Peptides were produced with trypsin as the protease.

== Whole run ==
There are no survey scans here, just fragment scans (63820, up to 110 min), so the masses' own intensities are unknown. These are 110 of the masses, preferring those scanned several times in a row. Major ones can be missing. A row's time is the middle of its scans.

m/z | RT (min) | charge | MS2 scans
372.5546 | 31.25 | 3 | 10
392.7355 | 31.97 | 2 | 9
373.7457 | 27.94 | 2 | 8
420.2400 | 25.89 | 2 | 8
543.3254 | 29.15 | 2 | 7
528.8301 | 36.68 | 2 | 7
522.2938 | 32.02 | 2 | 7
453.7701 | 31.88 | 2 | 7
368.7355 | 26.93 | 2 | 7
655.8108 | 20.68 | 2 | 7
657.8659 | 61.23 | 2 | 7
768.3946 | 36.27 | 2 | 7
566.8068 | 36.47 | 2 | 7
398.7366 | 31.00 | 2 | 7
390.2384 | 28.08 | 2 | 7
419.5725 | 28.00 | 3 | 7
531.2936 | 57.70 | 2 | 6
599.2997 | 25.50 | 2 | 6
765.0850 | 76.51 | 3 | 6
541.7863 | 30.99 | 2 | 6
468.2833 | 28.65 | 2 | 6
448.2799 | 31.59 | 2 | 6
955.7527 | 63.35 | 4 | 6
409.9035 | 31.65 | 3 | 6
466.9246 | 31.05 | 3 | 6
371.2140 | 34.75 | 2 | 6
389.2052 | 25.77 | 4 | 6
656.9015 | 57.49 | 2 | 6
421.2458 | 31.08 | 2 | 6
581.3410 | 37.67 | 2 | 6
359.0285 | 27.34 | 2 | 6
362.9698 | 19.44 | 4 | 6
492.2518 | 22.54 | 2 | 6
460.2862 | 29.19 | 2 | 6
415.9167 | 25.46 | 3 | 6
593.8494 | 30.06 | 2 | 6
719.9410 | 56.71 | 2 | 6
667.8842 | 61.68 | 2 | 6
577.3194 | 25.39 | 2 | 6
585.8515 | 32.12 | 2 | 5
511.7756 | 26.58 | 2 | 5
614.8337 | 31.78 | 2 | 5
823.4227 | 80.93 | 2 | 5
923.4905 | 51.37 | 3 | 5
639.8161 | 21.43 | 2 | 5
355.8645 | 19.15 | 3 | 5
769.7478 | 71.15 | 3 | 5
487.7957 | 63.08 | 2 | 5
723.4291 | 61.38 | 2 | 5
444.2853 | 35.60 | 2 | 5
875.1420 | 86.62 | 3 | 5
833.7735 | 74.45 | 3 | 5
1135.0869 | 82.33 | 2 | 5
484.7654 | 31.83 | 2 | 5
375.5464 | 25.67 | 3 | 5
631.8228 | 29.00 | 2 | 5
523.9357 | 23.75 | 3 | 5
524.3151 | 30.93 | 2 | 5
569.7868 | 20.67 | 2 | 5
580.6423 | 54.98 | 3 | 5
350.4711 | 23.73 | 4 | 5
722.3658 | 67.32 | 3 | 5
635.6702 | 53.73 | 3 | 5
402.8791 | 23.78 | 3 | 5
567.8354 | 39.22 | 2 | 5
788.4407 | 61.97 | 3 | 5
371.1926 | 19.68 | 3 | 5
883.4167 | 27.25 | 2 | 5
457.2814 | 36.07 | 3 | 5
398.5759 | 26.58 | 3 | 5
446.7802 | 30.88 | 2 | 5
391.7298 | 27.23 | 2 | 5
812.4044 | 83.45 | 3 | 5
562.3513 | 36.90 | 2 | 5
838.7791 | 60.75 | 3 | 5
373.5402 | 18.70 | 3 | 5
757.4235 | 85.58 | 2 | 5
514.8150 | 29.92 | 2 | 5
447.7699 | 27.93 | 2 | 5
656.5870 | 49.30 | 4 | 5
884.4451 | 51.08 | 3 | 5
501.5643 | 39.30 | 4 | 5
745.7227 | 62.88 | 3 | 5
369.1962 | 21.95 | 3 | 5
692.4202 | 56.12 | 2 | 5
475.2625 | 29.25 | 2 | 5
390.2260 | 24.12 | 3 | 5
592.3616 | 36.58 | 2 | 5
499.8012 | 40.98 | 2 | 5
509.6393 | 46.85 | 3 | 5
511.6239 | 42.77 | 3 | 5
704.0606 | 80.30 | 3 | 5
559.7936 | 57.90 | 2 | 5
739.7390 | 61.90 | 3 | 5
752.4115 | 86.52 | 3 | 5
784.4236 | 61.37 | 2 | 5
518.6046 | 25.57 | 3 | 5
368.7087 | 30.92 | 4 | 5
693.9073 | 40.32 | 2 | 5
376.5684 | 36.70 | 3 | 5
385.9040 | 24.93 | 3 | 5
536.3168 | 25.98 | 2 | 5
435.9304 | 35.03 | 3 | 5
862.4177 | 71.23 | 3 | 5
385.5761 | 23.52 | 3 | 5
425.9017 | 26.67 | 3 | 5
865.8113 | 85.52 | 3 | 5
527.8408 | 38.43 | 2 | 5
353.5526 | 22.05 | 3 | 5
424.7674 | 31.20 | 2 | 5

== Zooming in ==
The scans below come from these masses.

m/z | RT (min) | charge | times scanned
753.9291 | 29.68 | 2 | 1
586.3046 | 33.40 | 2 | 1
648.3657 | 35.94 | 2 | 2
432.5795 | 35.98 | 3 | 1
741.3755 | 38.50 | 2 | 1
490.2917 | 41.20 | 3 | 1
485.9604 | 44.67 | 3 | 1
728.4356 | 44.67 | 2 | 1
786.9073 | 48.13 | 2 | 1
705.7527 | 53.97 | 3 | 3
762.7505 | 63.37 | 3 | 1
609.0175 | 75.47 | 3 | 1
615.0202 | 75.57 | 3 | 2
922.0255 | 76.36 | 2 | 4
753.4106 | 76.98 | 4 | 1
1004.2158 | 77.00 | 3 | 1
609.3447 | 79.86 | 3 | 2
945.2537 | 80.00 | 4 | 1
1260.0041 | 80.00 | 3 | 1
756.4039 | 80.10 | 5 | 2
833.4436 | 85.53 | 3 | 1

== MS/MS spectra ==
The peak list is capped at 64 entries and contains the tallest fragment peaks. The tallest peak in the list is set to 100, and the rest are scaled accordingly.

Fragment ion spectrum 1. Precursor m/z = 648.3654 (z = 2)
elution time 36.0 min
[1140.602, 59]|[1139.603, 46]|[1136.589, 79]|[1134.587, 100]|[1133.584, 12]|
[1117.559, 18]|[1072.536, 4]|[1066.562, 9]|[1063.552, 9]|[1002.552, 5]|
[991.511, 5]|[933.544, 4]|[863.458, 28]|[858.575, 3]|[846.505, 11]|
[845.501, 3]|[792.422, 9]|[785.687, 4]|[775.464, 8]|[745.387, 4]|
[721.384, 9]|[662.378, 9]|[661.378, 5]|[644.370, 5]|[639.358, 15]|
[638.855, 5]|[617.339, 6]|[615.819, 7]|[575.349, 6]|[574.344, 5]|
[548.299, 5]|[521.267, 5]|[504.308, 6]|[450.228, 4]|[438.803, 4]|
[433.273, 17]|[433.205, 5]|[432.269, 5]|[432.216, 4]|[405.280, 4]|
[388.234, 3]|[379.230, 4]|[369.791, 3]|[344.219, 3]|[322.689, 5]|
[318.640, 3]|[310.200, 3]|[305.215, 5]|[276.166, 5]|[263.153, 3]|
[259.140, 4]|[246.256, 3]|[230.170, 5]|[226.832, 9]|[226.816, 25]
Sequence: (+304.21)-QAASLASSTR
Reliability: 0.99
What each peak is:
276.166	y2 +TR
450.228	y4 +SS
521.267	y5 +A
721.384	y7 +SL
792.422	y8 +A
863.458	y9 +A
433.273	b1 +(+304.21)-Q
504.308	b2 +A
575.349	b3 +A
662.378	b4 +S
775.464	b5 +L
846.505	b6 +A
933.544	b7 +S
259.140	y2-NH3
432.216	y4-H2O
433.205	y4-NH3
644.370	b4-H2O
1002.552	b8-H2O
405.280	a1
639.358	precursor-H2O^2
305.215	intact tag

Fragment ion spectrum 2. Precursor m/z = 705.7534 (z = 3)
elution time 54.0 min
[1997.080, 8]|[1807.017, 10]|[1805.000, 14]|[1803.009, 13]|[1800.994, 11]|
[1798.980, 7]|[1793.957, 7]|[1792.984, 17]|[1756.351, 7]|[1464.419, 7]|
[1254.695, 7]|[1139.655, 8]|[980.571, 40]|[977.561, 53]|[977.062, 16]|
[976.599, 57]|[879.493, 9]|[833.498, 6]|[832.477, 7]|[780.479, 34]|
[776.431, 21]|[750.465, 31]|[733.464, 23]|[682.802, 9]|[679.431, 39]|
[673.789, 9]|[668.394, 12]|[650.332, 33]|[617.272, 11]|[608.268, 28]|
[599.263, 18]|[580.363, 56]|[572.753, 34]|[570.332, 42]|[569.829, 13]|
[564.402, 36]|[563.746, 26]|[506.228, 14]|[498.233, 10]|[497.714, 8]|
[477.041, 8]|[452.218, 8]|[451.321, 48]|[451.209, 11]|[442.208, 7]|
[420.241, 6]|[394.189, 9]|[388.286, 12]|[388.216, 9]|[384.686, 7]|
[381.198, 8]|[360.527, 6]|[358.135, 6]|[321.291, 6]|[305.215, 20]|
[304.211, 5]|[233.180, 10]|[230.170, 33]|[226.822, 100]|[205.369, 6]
Sequence: (+304.21)-TEDGK(+304.21)PVTDLK(+304.21)
Reliability: 0.99
What each peak is:
451.321	y1 +K(+304.21)
564.402	y2 +L
679.431	y3 +D
780.479	y4 +T
976.599	y6 +PV
733.464	y8^2 +GK(+304.21)
650.332	b3 +(+304.21)-TED
1139.655	b5 +GK(+304.21)
570.332	b5^2
668.394	b7^2 +PV
776.431	b9^2 +TD
305.215	intact tag

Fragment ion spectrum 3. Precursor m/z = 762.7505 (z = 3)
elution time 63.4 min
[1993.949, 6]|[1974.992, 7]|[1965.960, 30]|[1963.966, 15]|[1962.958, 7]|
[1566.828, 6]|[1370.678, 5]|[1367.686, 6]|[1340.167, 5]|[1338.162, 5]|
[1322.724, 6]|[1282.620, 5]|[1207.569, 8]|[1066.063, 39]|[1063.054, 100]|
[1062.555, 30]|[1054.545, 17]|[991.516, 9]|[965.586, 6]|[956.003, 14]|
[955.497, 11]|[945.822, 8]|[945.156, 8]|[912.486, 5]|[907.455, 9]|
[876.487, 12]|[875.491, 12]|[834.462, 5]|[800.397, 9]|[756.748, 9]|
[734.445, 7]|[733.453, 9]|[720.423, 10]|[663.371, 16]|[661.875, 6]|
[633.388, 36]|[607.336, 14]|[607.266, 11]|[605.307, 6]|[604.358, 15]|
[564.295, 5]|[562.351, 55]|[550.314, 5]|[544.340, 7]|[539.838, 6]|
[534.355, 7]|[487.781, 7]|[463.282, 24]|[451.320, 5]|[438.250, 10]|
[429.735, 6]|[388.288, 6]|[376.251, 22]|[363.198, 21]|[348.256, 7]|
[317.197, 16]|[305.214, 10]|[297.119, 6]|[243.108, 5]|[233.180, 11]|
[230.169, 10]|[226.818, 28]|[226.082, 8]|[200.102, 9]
Sequence: (+304.21)-ASSGLNEDEIQK(+304.21)MVR with an M+1 precursor
Reliability: 0.99
What each peak is:
965.586	y5
539.838	y6^2 +I
604.358	y7^2 +E
661.875	y8^2 +D
955.497	y14^2
376.251	b1 +(+304.21)-A
463.282	b2 +S
550.314	b3 +S
607.336	b4 +G
720.423	b5 +L
834.462	b6 +N
1207.569	b9 +EDE
348.256	a1
756.748	precursor-NH3^3
305.214	intact tag
956.003	y14^2 13C

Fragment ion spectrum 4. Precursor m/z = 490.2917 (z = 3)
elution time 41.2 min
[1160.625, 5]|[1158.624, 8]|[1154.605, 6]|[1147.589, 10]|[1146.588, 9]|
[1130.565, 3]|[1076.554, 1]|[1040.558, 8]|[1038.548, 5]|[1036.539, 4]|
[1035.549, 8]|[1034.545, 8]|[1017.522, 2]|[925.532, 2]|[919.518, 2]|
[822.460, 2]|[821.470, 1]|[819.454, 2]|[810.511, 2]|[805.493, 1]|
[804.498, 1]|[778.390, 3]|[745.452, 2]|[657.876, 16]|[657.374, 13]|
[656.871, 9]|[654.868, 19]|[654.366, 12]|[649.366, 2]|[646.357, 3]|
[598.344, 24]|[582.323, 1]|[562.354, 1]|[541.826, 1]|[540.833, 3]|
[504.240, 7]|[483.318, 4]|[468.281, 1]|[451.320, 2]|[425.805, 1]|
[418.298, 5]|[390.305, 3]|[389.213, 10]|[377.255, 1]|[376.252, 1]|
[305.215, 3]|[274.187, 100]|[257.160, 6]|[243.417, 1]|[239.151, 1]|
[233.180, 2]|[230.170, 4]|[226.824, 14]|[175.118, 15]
Sequence: (+304.21)-IK(+304.21)DDDVR
Reliability: 0.99
What each peak is:
175.118	y1 +R
274.187	y2 +V
389.213	y3 +D
504.240	y4 +D
418.298	b1 +(+304.21)-I
425.805	b2^2 +K(+304.21)
483.318	b3^2 +D
540.833	b4^2 +D
598.344	b5^2 +D
257.160	y2-NH3
1034.545	y6-NH3
390.305	a1
778.390	internal-K(+304.21)DDD
305.215	intact tag
1035.549	y6-NH3 13C

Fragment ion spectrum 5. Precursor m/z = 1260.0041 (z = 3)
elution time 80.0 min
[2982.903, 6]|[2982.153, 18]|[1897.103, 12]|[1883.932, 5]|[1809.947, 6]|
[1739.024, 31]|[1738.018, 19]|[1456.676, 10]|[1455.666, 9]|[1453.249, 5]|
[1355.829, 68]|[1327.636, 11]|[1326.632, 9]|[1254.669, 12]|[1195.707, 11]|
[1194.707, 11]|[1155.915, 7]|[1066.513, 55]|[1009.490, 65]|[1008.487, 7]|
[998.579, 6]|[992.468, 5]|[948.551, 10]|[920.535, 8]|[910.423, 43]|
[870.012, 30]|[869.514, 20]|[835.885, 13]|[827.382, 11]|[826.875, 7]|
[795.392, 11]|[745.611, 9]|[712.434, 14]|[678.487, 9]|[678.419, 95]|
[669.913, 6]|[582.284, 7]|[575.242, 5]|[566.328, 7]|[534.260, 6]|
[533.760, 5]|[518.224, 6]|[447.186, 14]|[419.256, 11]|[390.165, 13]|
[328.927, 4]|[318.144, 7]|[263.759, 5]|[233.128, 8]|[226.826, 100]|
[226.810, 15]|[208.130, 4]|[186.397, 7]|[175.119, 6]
Sequence: (+304.21)-NFNDDVGPYEQSLVGTPVADPNK(+304.21)PLEVVR
Reliability: 0.90
What each peak is:
175.119	y1 +R
712.434	y6
1355.829	y9 +PNK(+304.21)
678.419	y9^2
1738.018	y13
869.514	y13^2
948.551	y15^2 +GT
419.256	b1 +(+304.21)-N
566.328	b2 +F
795.392	b4 +ND
910.423	b5 +D
1009.490	b6 +V
1066.513	b7 +G
1326.632	b9 +PY
1455.666	b10 +E
669.913	y9-NH3^2
992.468	b6-NH3
318.144	internal-GPY
390.165	internal-PYE
447.186	internal-GPYE
518.224	internal-PYEQ
870.012	y13^2 13C
1327.636	b9 13C
1456.676	b10 13C
1739.024	y13 13C

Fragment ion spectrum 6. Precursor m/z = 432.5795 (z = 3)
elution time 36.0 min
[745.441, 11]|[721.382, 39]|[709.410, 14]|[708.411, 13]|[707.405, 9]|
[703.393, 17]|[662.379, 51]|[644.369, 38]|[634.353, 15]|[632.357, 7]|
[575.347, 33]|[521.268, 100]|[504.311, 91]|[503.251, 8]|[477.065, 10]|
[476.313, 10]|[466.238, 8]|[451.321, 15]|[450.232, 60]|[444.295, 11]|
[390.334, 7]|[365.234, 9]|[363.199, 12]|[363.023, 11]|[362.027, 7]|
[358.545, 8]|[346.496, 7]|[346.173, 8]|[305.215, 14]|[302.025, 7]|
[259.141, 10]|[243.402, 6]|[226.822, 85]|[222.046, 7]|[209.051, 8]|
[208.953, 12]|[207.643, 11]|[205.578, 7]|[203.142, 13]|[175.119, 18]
Same neutral mass as scan 1, in a different charge state and at about the same time. Shared peaks include scan 1's b2, b3, b4, y4, y5 and y7.
Sequence: (+304.21)-QAASLASSTR
Reliability: 0.99
What each peak is:
175.119	y1 +R
363.199	y3 +ST
450.232	y4 +S
521.268	y5 +A
634.353	y6 +L
721.382	y7 +S
504.311	b2 +(+304.21)-QA
575.347	b3 +A
662.379	b4 +S
259.141	y2-NH3
346.173	y3-NH3
503.251	y5-H2O
644.369	b4-H2O
476.313	a2
305.215	intact tag

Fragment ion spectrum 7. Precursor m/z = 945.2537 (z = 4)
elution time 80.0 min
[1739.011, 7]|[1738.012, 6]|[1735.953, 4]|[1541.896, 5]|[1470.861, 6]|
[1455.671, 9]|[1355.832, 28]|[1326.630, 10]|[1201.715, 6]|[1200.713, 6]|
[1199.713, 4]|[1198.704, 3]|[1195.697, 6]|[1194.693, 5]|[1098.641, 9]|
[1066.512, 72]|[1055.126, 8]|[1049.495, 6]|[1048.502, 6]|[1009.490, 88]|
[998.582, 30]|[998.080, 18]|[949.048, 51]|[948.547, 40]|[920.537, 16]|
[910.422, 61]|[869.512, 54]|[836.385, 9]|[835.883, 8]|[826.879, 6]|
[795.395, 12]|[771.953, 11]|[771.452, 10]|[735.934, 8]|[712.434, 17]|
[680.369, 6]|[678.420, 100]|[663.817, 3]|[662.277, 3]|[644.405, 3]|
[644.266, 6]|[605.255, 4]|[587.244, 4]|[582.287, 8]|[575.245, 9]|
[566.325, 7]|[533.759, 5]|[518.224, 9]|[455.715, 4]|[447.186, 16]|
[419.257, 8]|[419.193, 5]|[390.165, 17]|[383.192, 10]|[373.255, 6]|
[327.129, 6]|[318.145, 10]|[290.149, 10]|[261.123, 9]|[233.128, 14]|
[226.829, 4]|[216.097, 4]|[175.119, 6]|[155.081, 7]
Same neutral mass as scan 5, in a different charge state and at about the same time. The peaks in common include that scan's b10, y1, y6, y9, y9^2, y13, y13^2 and y15^2.
Sequence: (+304.21)-NFNDDVGPYEQSLVGTPVADPNK(+304.21)PLEVVR
Reliability: 0.99
What each peak is:
175.119	y1 +R
373.255	y3 +VV
712.434	y6 +PLE
1355.832	y9 +PNK(+304.21)
678.420	y9^2
1470.861	y10 +D
735.934	y10^2
1541.896	y11 +A
771.452	y11^2
1738.012	y13 +PV
869.512	y13^2
948.547	y15^2 +GT
998.080	y16^2 +V
419.257	b1 +(+304.21)-N
566.325	b2 +F
680.369	b3 +N
795.395	b4 +D
910.422	b5 +D
1009.490	b6 +V
1066.512	b7 +G
1326.630	b9 +PY
1455.671	b10 +E
1048.502	b7-H2O
1049.495	b7-NH3
155.081	internal-GP
216.097	internal-QS
233.128	internal-PY-CO
261.123	internal-PY
318.145	internal-GPY
327.129	internal-DPN
383.192	internal-PVAD
390.165	internal-PYE
447.186	internal-GPYE
518.224	internal-PYEQ
605.255	internal-PYEQS
644.405	internal-PNK(+304.21)
771.953	y11^2 13C
949.048	y15^2 13C
998.582	y16^2 13C
1739.011	y13 13C

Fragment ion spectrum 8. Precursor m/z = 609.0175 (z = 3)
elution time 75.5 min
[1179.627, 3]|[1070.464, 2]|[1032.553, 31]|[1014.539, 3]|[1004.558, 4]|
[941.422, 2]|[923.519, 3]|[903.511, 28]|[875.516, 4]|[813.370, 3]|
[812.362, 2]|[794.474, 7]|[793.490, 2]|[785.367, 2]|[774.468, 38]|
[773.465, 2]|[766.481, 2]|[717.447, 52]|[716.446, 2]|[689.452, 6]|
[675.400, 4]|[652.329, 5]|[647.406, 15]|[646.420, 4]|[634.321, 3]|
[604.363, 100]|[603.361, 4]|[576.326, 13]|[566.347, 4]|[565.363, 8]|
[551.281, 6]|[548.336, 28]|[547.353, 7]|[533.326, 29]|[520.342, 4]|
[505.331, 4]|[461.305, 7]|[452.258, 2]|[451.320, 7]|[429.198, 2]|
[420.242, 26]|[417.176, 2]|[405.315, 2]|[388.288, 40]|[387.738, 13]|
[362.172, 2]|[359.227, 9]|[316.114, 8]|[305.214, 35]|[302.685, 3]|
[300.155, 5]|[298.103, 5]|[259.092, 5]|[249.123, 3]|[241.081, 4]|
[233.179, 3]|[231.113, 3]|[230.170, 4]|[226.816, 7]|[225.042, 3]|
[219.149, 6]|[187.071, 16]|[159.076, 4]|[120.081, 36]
Sequence: no reliable match

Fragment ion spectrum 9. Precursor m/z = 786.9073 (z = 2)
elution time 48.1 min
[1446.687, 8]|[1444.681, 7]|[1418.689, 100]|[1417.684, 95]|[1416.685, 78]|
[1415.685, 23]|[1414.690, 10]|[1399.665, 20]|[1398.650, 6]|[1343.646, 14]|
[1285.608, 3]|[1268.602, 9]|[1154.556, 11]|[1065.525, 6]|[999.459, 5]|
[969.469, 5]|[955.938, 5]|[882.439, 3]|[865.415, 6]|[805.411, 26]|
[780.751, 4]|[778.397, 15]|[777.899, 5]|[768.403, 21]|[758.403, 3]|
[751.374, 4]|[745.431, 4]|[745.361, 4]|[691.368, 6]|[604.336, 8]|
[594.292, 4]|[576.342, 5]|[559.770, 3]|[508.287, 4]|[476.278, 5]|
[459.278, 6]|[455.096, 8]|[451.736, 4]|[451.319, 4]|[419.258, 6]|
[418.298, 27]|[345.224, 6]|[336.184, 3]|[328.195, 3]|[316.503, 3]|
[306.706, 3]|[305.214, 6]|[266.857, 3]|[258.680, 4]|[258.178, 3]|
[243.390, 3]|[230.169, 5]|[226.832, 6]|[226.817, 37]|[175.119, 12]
Sequence: (+304.21)-NGQSNPYYGLR
Reliability: 0.99
What each peak is:
175.119	y1 +R
345.224	y3 +GL
508.287	y4 +Y
768.403	y6 +PY
882.439	y7 +N
969.469	y8 +S
1154.556	y10 +GQ
419.258	b1 +(+304.21)-N
476.278	b2 +G
604.336	b3 +Q
691.368	b4 +S
805.411	b5 +N
1065.525	b7 +PY
1285.608	b9 +YG
328.195	y3-NH3
751.374	y6-NH3
865.415	y7-NH3
576.342	a3
777.899	precursor-H2O^2
778.397	precursor-NH3^2
594.292	internal-PYYGL
305.214	intact tag

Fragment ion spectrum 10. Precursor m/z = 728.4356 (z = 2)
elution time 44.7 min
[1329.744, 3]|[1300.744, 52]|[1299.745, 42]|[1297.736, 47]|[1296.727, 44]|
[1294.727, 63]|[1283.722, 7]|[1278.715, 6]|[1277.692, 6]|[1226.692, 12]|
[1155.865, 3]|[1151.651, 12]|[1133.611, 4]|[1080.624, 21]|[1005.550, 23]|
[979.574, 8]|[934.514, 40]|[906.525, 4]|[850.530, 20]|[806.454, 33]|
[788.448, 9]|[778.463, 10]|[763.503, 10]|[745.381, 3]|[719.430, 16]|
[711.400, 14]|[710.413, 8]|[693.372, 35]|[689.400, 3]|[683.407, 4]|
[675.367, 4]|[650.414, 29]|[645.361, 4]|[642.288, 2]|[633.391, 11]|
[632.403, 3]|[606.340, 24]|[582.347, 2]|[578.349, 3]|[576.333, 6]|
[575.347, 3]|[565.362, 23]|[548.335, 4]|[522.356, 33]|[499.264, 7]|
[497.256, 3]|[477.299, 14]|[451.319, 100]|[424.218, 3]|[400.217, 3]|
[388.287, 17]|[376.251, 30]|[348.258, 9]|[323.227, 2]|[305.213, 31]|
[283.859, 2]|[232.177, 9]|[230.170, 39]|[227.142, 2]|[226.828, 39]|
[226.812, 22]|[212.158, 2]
Sequence: (+304.21)-ATESIQAK(+304.21)
Reliability: 0.99
What each peak is:
451.319	y1 +K(+304.21)
522.356	y2 +A
650.414	y3 +Q
763.503	y4 +I
850.530	y5 +S
979.574	y6 +E
1080.624	y7 +T
376.251	b1 +(+304.21)-A
477.299	b2 +T
606.340	b3 +E
693.372	b4 +S
806.454	b5 +I
934.514	b6 +Q
1005.550	b7 +A
632.403	y3-H2O
633.391	y3-NH3
675.367	b4-H2O
788.448	b5-H2O
348.258	a1
578.349	a3
778.463	a5
906.525	a6
719.430	precursor-H2O^2
400.217	internal-SIQA
305.213	intact tag

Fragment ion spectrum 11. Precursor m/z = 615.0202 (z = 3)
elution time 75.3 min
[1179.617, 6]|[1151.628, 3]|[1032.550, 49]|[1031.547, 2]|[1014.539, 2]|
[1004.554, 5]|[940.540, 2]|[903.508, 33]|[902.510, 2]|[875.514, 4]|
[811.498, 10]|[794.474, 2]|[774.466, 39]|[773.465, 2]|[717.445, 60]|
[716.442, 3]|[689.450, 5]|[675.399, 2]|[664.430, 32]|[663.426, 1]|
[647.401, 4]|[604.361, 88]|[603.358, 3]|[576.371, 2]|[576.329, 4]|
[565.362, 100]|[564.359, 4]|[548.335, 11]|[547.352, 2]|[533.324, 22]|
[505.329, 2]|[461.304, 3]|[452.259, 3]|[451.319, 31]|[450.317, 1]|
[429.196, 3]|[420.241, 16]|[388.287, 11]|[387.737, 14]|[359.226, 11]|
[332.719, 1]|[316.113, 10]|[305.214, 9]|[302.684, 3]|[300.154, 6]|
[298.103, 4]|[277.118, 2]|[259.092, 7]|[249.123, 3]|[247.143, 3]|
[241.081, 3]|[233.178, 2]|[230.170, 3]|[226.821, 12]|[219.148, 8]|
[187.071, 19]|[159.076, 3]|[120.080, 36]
Sequence: (+304.21)-DIALGEEFVNK(+304.21)
Reliability: 0.99
What each peak is:
451.319	y1 +K(+304.21)
565.362	y2 +N
664.430	y3 +V
332.719	y3^2
811.498	y4 +F
940.540	y5 +E
420.241	b1 +(+304.21)-D
533.324	b2 +I
604.361	b3 +A
717.445	b4 +L
774.466	b5 +G
903.508	b6 +E
1032.550	b7 +E
1179.617	b8 +F
547.352	y2-H2O
548.335	y2-NH3
647.401	y3-NH3
794.474	y4-NH3
1014.539	b7-H2O
505.329	a2
576.371	a3
689.450	a4
875.514	a6
1004.554	a7
1151.628	a8
159.076	internal-GE-CO
187.071	internal-GE
219.148	internal-FV-CO
241.081	internal-EE-H2O
247.143	internal-FV
249.123	internal-EF-CO
259.092	internal-EE
277.118	internal-EF
298.103	internal-GEE-H2O
300.154	internal-LGE
316.113	internal-GEE
429.196	internal-LGEE
120.080	F immonium
305.214	intact tag

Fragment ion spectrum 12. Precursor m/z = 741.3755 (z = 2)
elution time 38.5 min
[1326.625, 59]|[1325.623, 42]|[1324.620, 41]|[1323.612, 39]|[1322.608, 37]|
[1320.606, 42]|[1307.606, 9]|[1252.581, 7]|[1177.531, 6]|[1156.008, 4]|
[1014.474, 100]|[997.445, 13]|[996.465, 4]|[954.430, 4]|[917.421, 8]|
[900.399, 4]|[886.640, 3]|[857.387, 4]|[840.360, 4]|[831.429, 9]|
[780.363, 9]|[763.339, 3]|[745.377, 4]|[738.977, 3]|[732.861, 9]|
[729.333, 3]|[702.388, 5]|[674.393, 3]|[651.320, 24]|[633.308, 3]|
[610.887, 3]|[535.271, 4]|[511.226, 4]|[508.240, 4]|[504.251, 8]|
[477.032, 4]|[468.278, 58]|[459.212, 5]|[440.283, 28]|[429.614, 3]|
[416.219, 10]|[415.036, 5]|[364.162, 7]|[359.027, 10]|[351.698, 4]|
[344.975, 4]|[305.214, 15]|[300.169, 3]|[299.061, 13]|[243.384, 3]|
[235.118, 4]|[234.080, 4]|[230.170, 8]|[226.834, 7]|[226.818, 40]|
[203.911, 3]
Sequence: (+304.21)-YPHEFSGGQR
Reliability: 0.99
What each peak is:
504.251	y5
651.320	y6 +F
780.363	y7 +E
917.421	y8 +H
459.212	y8^2
1014.474	y9 +P
468.278	b1 +(+304.21)-Y
702.388	b3 +PH
831.429	b4 +E
633.308	y6-H2O
763.339	y7-NH3
900.399	y8-NH3
996.465	y9-H2O
997.445	y9-NH3
440.283	a1
674.393	a3
732.861	precursor-NH3^2
364.162	internal-PHE
511.226	internal-PHEF
305.214	intact tag

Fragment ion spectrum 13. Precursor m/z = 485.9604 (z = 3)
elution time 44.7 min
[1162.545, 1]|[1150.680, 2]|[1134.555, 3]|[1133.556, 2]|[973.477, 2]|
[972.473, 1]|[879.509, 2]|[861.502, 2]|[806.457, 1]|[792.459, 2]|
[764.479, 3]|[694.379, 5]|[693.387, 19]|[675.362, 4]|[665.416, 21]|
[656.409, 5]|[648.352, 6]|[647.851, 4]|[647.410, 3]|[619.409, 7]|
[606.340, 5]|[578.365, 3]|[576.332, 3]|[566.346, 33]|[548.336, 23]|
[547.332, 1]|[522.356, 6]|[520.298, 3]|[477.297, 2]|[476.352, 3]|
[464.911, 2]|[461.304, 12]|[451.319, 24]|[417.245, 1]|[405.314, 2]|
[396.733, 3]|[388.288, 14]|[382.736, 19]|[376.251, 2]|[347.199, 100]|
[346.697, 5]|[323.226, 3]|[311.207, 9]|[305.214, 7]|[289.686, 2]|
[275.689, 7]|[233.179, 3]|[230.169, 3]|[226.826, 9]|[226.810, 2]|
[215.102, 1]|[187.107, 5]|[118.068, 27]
Same neutral mass as scan 10, at another charge and at about the same time. Shared peaks include that scan's b1, b2, b3, b5, y1 and y2.
Sequence: (+304.21)-ATESIQAK(+304.21)
Reliability: 0.90
What each peak is:
451.319	y1 +K(+304.21)
522.356	y2 +A
376.251	b1 +(+304.21)-A
477.297	b2 +T
606.340	b3 +E
806.457	b5 +SI
675.362	b4-H2O
305.214	intact tag

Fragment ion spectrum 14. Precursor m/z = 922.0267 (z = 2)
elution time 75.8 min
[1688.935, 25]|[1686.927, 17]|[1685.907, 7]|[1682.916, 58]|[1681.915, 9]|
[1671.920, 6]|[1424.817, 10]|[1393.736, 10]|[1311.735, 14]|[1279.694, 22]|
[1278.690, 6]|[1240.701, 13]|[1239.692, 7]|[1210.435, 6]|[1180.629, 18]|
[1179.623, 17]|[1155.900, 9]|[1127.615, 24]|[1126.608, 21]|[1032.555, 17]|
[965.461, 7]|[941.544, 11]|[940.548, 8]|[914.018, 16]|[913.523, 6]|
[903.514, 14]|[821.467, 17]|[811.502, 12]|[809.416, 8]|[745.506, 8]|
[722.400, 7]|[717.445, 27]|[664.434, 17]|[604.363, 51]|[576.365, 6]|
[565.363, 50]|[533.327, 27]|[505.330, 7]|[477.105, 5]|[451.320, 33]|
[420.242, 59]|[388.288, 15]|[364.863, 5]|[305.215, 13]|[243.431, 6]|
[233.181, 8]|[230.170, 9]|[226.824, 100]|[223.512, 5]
The same neutral mass as scan 11, at another charge and at about the same time. Shared peaks include scan 11's b6, b7, b8, y1, y2, y3, y4 and y5.
Sequence: (+304.21)-DIALGEEFVNK(+304.21)
Reliability: 0.99
What each peak is:
451.320	y1 +K(+304.21)
565.363	y2 +N
664.434	y3 +V
811.502	y4 +F
940.548	y5 +E
1126.608	y7 +GE
1239.692	y8 +L
420.242	b1 +(+304.21)-D
533.327	b2 +I
604.363	b3 +A
717.445	b4 +L
903.514	b6 +GE
1032.555	b7 +E
1179.623	b8 +F
1278.690	b9 +V
505.330	a2
576.365	a3
913.523	precursor-NH3^2
305.215	intact tag
1127.615	y7 13C
1180.629	b8 13C

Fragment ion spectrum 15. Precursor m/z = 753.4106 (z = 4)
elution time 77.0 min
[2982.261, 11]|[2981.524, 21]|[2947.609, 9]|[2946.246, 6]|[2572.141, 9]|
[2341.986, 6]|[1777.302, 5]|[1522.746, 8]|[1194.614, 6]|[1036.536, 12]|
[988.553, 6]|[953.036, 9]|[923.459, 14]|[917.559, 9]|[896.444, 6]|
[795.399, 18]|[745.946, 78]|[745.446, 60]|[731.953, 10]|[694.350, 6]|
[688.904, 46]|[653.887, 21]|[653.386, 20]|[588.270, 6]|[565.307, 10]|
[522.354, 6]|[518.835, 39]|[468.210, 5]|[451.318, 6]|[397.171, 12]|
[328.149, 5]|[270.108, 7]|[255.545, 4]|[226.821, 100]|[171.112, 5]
Sequence: (+304.21)-GELK(+304.21)PGDALPTESALQTEFGVSR
Reliability: 0.90
What each peak is:
565.307	y5
694.350	y6 +E
795.399	y7 +T
923.459	y8 +Q
1036.536	y9 +L
1194.614	y11 +SA
518.835	b4^2
653.386	b7^2 +PGD
688.904	b8^2 +A
745.446	b9^2 +L
270.108	internal-PGD
328.149	internal-PTE
653.887	b7^2 13C
745.946	b9^2 13C

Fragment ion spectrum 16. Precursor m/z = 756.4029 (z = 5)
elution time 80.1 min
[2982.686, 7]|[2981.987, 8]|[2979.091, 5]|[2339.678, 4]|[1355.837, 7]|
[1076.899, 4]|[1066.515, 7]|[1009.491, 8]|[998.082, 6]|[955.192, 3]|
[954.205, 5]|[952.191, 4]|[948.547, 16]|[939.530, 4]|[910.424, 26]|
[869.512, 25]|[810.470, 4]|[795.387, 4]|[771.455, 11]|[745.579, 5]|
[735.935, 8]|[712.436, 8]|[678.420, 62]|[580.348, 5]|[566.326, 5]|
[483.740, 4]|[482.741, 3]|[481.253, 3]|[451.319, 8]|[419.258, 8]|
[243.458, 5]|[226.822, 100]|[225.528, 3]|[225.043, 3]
Same neutral mass as scan 7, at another charge and at about the same time. Shared peaks include that scan's y6, y9, y9^2, y10^2, y11^2, y13^2, y15^2 and y16^2.
Sequence: (+304.21)-NFNDDVGPYEQSLVGTPVADPNK(+304.21)PLEVVR
Reliability: 0.90
What each peak is:
712.436	y6
1355.837	y9 +PNK(+304.21)
678.420	y9^2
735.935	y10^2 +D
771.455	y11^2 +A
869.512	y13^2 +PV
948.547	y15^2 +GT
998.082	y16^2 +V
419.258	b1 +(+304.21)-N
566.326	b2 +F
910.424	b5 +NDD
1009.491	b6 +V
1066.515	b7 +G

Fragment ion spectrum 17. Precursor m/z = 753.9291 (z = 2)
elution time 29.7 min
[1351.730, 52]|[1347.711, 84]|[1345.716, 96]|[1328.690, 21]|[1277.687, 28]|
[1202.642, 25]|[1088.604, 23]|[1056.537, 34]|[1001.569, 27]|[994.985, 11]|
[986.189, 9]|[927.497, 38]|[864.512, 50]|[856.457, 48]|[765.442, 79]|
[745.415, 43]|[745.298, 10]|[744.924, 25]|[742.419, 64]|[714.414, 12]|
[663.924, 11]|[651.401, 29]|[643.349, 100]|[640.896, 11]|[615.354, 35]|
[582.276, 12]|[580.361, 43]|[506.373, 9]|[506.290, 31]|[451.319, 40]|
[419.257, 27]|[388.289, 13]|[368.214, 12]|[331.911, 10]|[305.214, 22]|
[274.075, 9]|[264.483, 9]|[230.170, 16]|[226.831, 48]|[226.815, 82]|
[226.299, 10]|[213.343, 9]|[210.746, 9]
Sequence: (+304.21)-NSHVNAEK(+304.21)
Reliability: 0.99
What each peak is:
451.319	y1 +K(+304.21)
580.361	y2 +E
651.401	y3 +A
765.442	y4 +N
864.512	y5 +V
1001.569	y6 +H
1088.604	y7 +S
419.257	b1 +(+304.21)-N
506.290	b2 +S
643.349	b3 +H
742.419	b4 +V
856.457	b5 +N
927.497	b6 +A
1056.537	b7 +E
615.354	a3
744.924	precursor-H2O^2
745.415	precursor-NH3^2
305.214	intact tag

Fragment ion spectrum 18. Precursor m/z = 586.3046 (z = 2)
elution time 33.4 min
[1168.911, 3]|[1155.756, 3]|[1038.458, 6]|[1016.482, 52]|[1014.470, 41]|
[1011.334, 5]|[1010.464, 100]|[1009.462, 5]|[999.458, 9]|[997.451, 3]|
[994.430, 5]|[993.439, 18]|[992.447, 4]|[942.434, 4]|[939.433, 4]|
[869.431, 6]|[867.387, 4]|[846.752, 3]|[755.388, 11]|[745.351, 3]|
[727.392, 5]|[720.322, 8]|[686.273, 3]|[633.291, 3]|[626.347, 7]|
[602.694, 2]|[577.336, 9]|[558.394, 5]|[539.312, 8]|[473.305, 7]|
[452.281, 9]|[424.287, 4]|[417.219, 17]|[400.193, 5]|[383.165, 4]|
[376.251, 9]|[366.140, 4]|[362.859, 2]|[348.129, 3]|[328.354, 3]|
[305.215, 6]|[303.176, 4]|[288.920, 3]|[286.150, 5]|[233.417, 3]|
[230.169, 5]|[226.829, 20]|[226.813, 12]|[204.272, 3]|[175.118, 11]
Sequence: (+304.21)-FSSENQR
Reliability: 0.99
What each peak is:
175.118	y1 +R
303.176	y2 +Q
417.219	y3 +N
633.291	y5 +SE
720.322	y6 +S
452.281	b1 +(+304.21)-F
539.312	b2 +S
626.347	b3 +S
755.388	b4 +E
869.431	b5 +N
286.150	y2-NH3
400.193	y3-NH3
424.287	a1
727.392	a4
305.215	intact tag

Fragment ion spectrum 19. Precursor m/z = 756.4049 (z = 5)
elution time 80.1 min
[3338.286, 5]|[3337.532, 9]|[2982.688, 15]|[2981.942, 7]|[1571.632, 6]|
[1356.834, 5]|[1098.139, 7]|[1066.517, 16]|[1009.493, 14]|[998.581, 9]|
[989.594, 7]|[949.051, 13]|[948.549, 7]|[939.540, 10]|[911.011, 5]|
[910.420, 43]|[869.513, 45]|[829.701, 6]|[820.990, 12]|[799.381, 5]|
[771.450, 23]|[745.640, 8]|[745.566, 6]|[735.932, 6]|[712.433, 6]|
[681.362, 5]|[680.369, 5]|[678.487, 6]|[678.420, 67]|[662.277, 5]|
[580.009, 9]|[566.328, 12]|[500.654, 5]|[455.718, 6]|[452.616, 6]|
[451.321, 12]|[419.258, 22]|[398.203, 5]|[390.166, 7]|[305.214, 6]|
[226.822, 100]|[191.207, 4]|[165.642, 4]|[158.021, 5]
Same neutral mass as scan 5, in a different charge state and at about the same time. Shared peaks include scan 5's b2, b5, b6, b7, y6, y9^2, y13^2 and y15^2.
Sequence: (+304.21)-NFNDDVGPYEQSLVGTPVADPNK(+304.21)PLEVVR
Reliability: 0.99
What each peak is:
712.433	y6
678.420	y9^2 +PNK(+304.21)
452.616	y9^3
735.932	y10^2 +D
771.450	y11^2 +A
820.990	y12^2 +V
869.513	y13^2 +P
580.009	y13^3
948.549	y15^2 +GT
1098.139	y18^2 +SLV
419.258	b1 +(+304.21)-N
566.328	b2 +F
680.369	b3 +N
910.420	b5 +DD
1009.493	b6 +V
1066.517	b7 +G
939.540	y15-H2O^2
390.166	internal-PYE
305.214	intact tag
949.051	y15^2 13C

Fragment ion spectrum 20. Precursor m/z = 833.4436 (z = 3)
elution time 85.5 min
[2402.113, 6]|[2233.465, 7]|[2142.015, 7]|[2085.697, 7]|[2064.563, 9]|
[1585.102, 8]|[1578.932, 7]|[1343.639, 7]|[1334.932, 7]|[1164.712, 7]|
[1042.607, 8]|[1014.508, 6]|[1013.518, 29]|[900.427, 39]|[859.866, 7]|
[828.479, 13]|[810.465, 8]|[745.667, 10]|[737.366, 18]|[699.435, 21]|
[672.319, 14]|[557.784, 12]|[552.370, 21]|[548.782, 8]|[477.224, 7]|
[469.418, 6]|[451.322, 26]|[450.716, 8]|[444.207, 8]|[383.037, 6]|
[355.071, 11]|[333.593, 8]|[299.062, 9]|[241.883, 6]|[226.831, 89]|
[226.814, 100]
Sequence: (+304.21)-TTDDYLTNDLTLEFTK(+304.21)
Reliability: 0.99
What each peak is:
451.322	y1 +K(+304.21)
552.370	y2 +T
699.435	y3 +F
828.479	y4 +E
1042.607	y6 +TL
737.366	b4
900.427	b5 +Y
1013.518	b6 +L
1343.639	b9 +TND
810.465	y4-H2O
444.207	internal-LTND

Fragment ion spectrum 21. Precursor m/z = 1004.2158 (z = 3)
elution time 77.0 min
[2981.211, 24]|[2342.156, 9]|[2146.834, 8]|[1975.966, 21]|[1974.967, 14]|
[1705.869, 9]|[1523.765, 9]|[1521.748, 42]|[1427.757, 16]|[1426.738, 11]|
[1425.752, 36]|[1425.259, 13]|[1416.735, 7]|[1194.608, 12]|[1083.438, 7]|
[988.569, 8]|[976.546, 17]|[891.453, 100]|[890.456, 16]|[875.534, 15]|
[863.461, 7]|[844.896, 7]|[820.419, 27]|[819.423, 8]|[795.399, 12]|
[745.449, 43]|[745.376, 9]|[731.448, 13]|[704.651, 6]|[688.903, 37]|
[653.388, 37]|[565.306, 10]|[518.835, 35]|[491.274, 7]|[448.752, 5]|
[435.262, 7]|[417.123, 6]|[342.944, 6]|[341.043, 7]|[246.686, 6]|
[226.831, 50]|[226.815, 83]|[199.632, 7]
Same neutral mass as scan 15, in a different charge state and at about the same time. Recurring here: scan 15's b4^2, b7^2, b8^2, b9^2, y5, y7 and y11.
Sequence: (+304.21)-GELK(+304.21)PGDALPTESALQTEFGVSR
Reliability: 0.90
What each peak is:
565.306	y5
795.399	y7 +TE
1194.608	y11
1521.748	y14 +PTE
1705.869	y16 +AL
1974.967	y19 +PGD
491.274	b2 +(+304.21)-GE
518.835	b4^2 +LK(+304.21)
653.388	b7^2 +PGD
688.903	b8^2 +A
745.449	b9^2 +L
1975.966	y19 13C

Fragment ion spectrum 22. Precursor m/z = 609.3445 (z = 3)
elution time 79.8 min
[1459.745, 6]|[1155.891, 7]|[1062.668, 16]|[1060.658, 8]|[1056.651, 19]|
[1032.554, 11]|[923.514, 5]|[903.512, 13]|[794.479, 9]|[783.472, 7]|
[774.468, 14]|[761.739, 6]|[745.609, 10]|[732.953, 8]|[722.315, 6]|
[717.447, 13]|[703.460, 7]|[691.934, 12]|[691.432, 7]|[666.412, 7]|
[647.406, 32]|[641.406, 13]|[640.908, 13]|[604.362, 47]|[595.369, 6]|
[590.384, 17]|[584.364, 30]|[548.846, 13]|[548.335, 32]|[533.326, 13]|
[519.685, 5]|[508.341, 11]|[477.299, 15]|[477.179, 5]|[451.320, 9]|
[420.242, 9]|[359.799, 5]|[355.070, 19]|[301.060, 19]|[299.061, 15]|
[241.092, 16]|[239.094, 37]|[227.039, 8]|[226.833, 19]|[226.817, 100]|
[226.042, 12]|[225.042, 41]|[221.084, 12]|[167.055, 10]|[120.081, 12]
Compared with scan 11, this peptide measures about 17.03 Da lighter. Shared peaks include scan 11's b1, b2, b3, b4, b5, b6, b7 and y1. Moved by the same mass: that scan's y2 to 548.335, y3 to 647.406, y4 to 794.479, y5 to 923.514.
Sequence: (+304.21)-DIALGEEFVN(-17.03)K(+304.21)
Reliability: 0.75
What each peak is:
451.320	y1 +K(+304.21)
548.335	y2 +N(-17.03)
647.406	y3 +V
794.479	y4 +F
923.514	y5 +E
420.242	b1 +(+304.21)-D
533.326	b2 +I
604.362	b3 +A
717.447	b4 +L
774.468	b5 +G
903.512	b6 +E
1032.554	b7 +E
120.081	F immonium

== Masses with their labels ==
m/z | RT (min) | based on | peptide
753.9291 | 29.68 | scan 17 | (+304.21)-NSHVNAEK(+304.21)
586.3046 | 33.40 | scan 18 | (+304.21)-FSSENQR
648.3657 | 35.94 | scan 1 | (+304.21)-QAASLASSTR
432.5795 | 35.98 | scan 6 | (+304.21)-QAASLASSTR
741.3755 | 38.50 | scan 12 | (+304.21)-YPHEFSGGQR
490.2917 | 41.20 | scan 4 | (+304.21)-IK(+304.21)DDDVR
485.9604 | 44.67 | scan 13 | (+304.21)-ATESIQAK(+304.21)
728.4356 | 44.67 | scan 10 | (+304.21)-ATESIQAK(+304.21)
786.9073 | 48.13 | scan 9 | (+304.21)-NGQSNPYYGLR
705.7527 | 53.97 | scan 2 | (+304.21)-TEDGK(+304.21)PVTDLK(+304.21)
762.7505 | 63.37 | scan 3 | (+304.21)-ASSGLNEDEIQK(+304.21)MVR with an M+1 precursor
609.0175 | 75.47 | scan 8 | unknown
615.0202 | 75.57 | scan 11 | (+304.21)-DIALGEEFVNK(+304.21)
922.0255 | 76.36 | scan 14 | (+304.21)-DIALGEEFVNK(+304.21)
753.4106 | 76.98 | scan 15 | (+304.21)-GELK(+304.21)PGDALPTESALQTEFGVSR
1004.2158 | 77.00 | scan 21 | (+304.21)-GELK(+304.21)PGDALPTESALQTEFGVSR
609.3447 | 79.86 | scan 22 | (+304.21)-DIALGEEFVN(-17.03)K(+304.21) (uncertain)
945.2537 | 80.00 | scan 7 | (+304.21)-NFNDDVGPYEQSLVGTPVADPNK(+304.21)PLEVVR
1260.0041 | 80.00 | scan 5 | (+304.21)-NFNDDVGPYEQSLVGTPVADPNK(+304.21)PLEVVR
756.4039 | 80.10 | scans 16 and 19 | (+304.21)-NFNDDVGPYEQSLVGTPVADPNK(+304.21)PLEVVR
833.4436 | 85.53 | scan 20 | (+304.21)-TTDDYLTNDLTLEFTK(+304.21)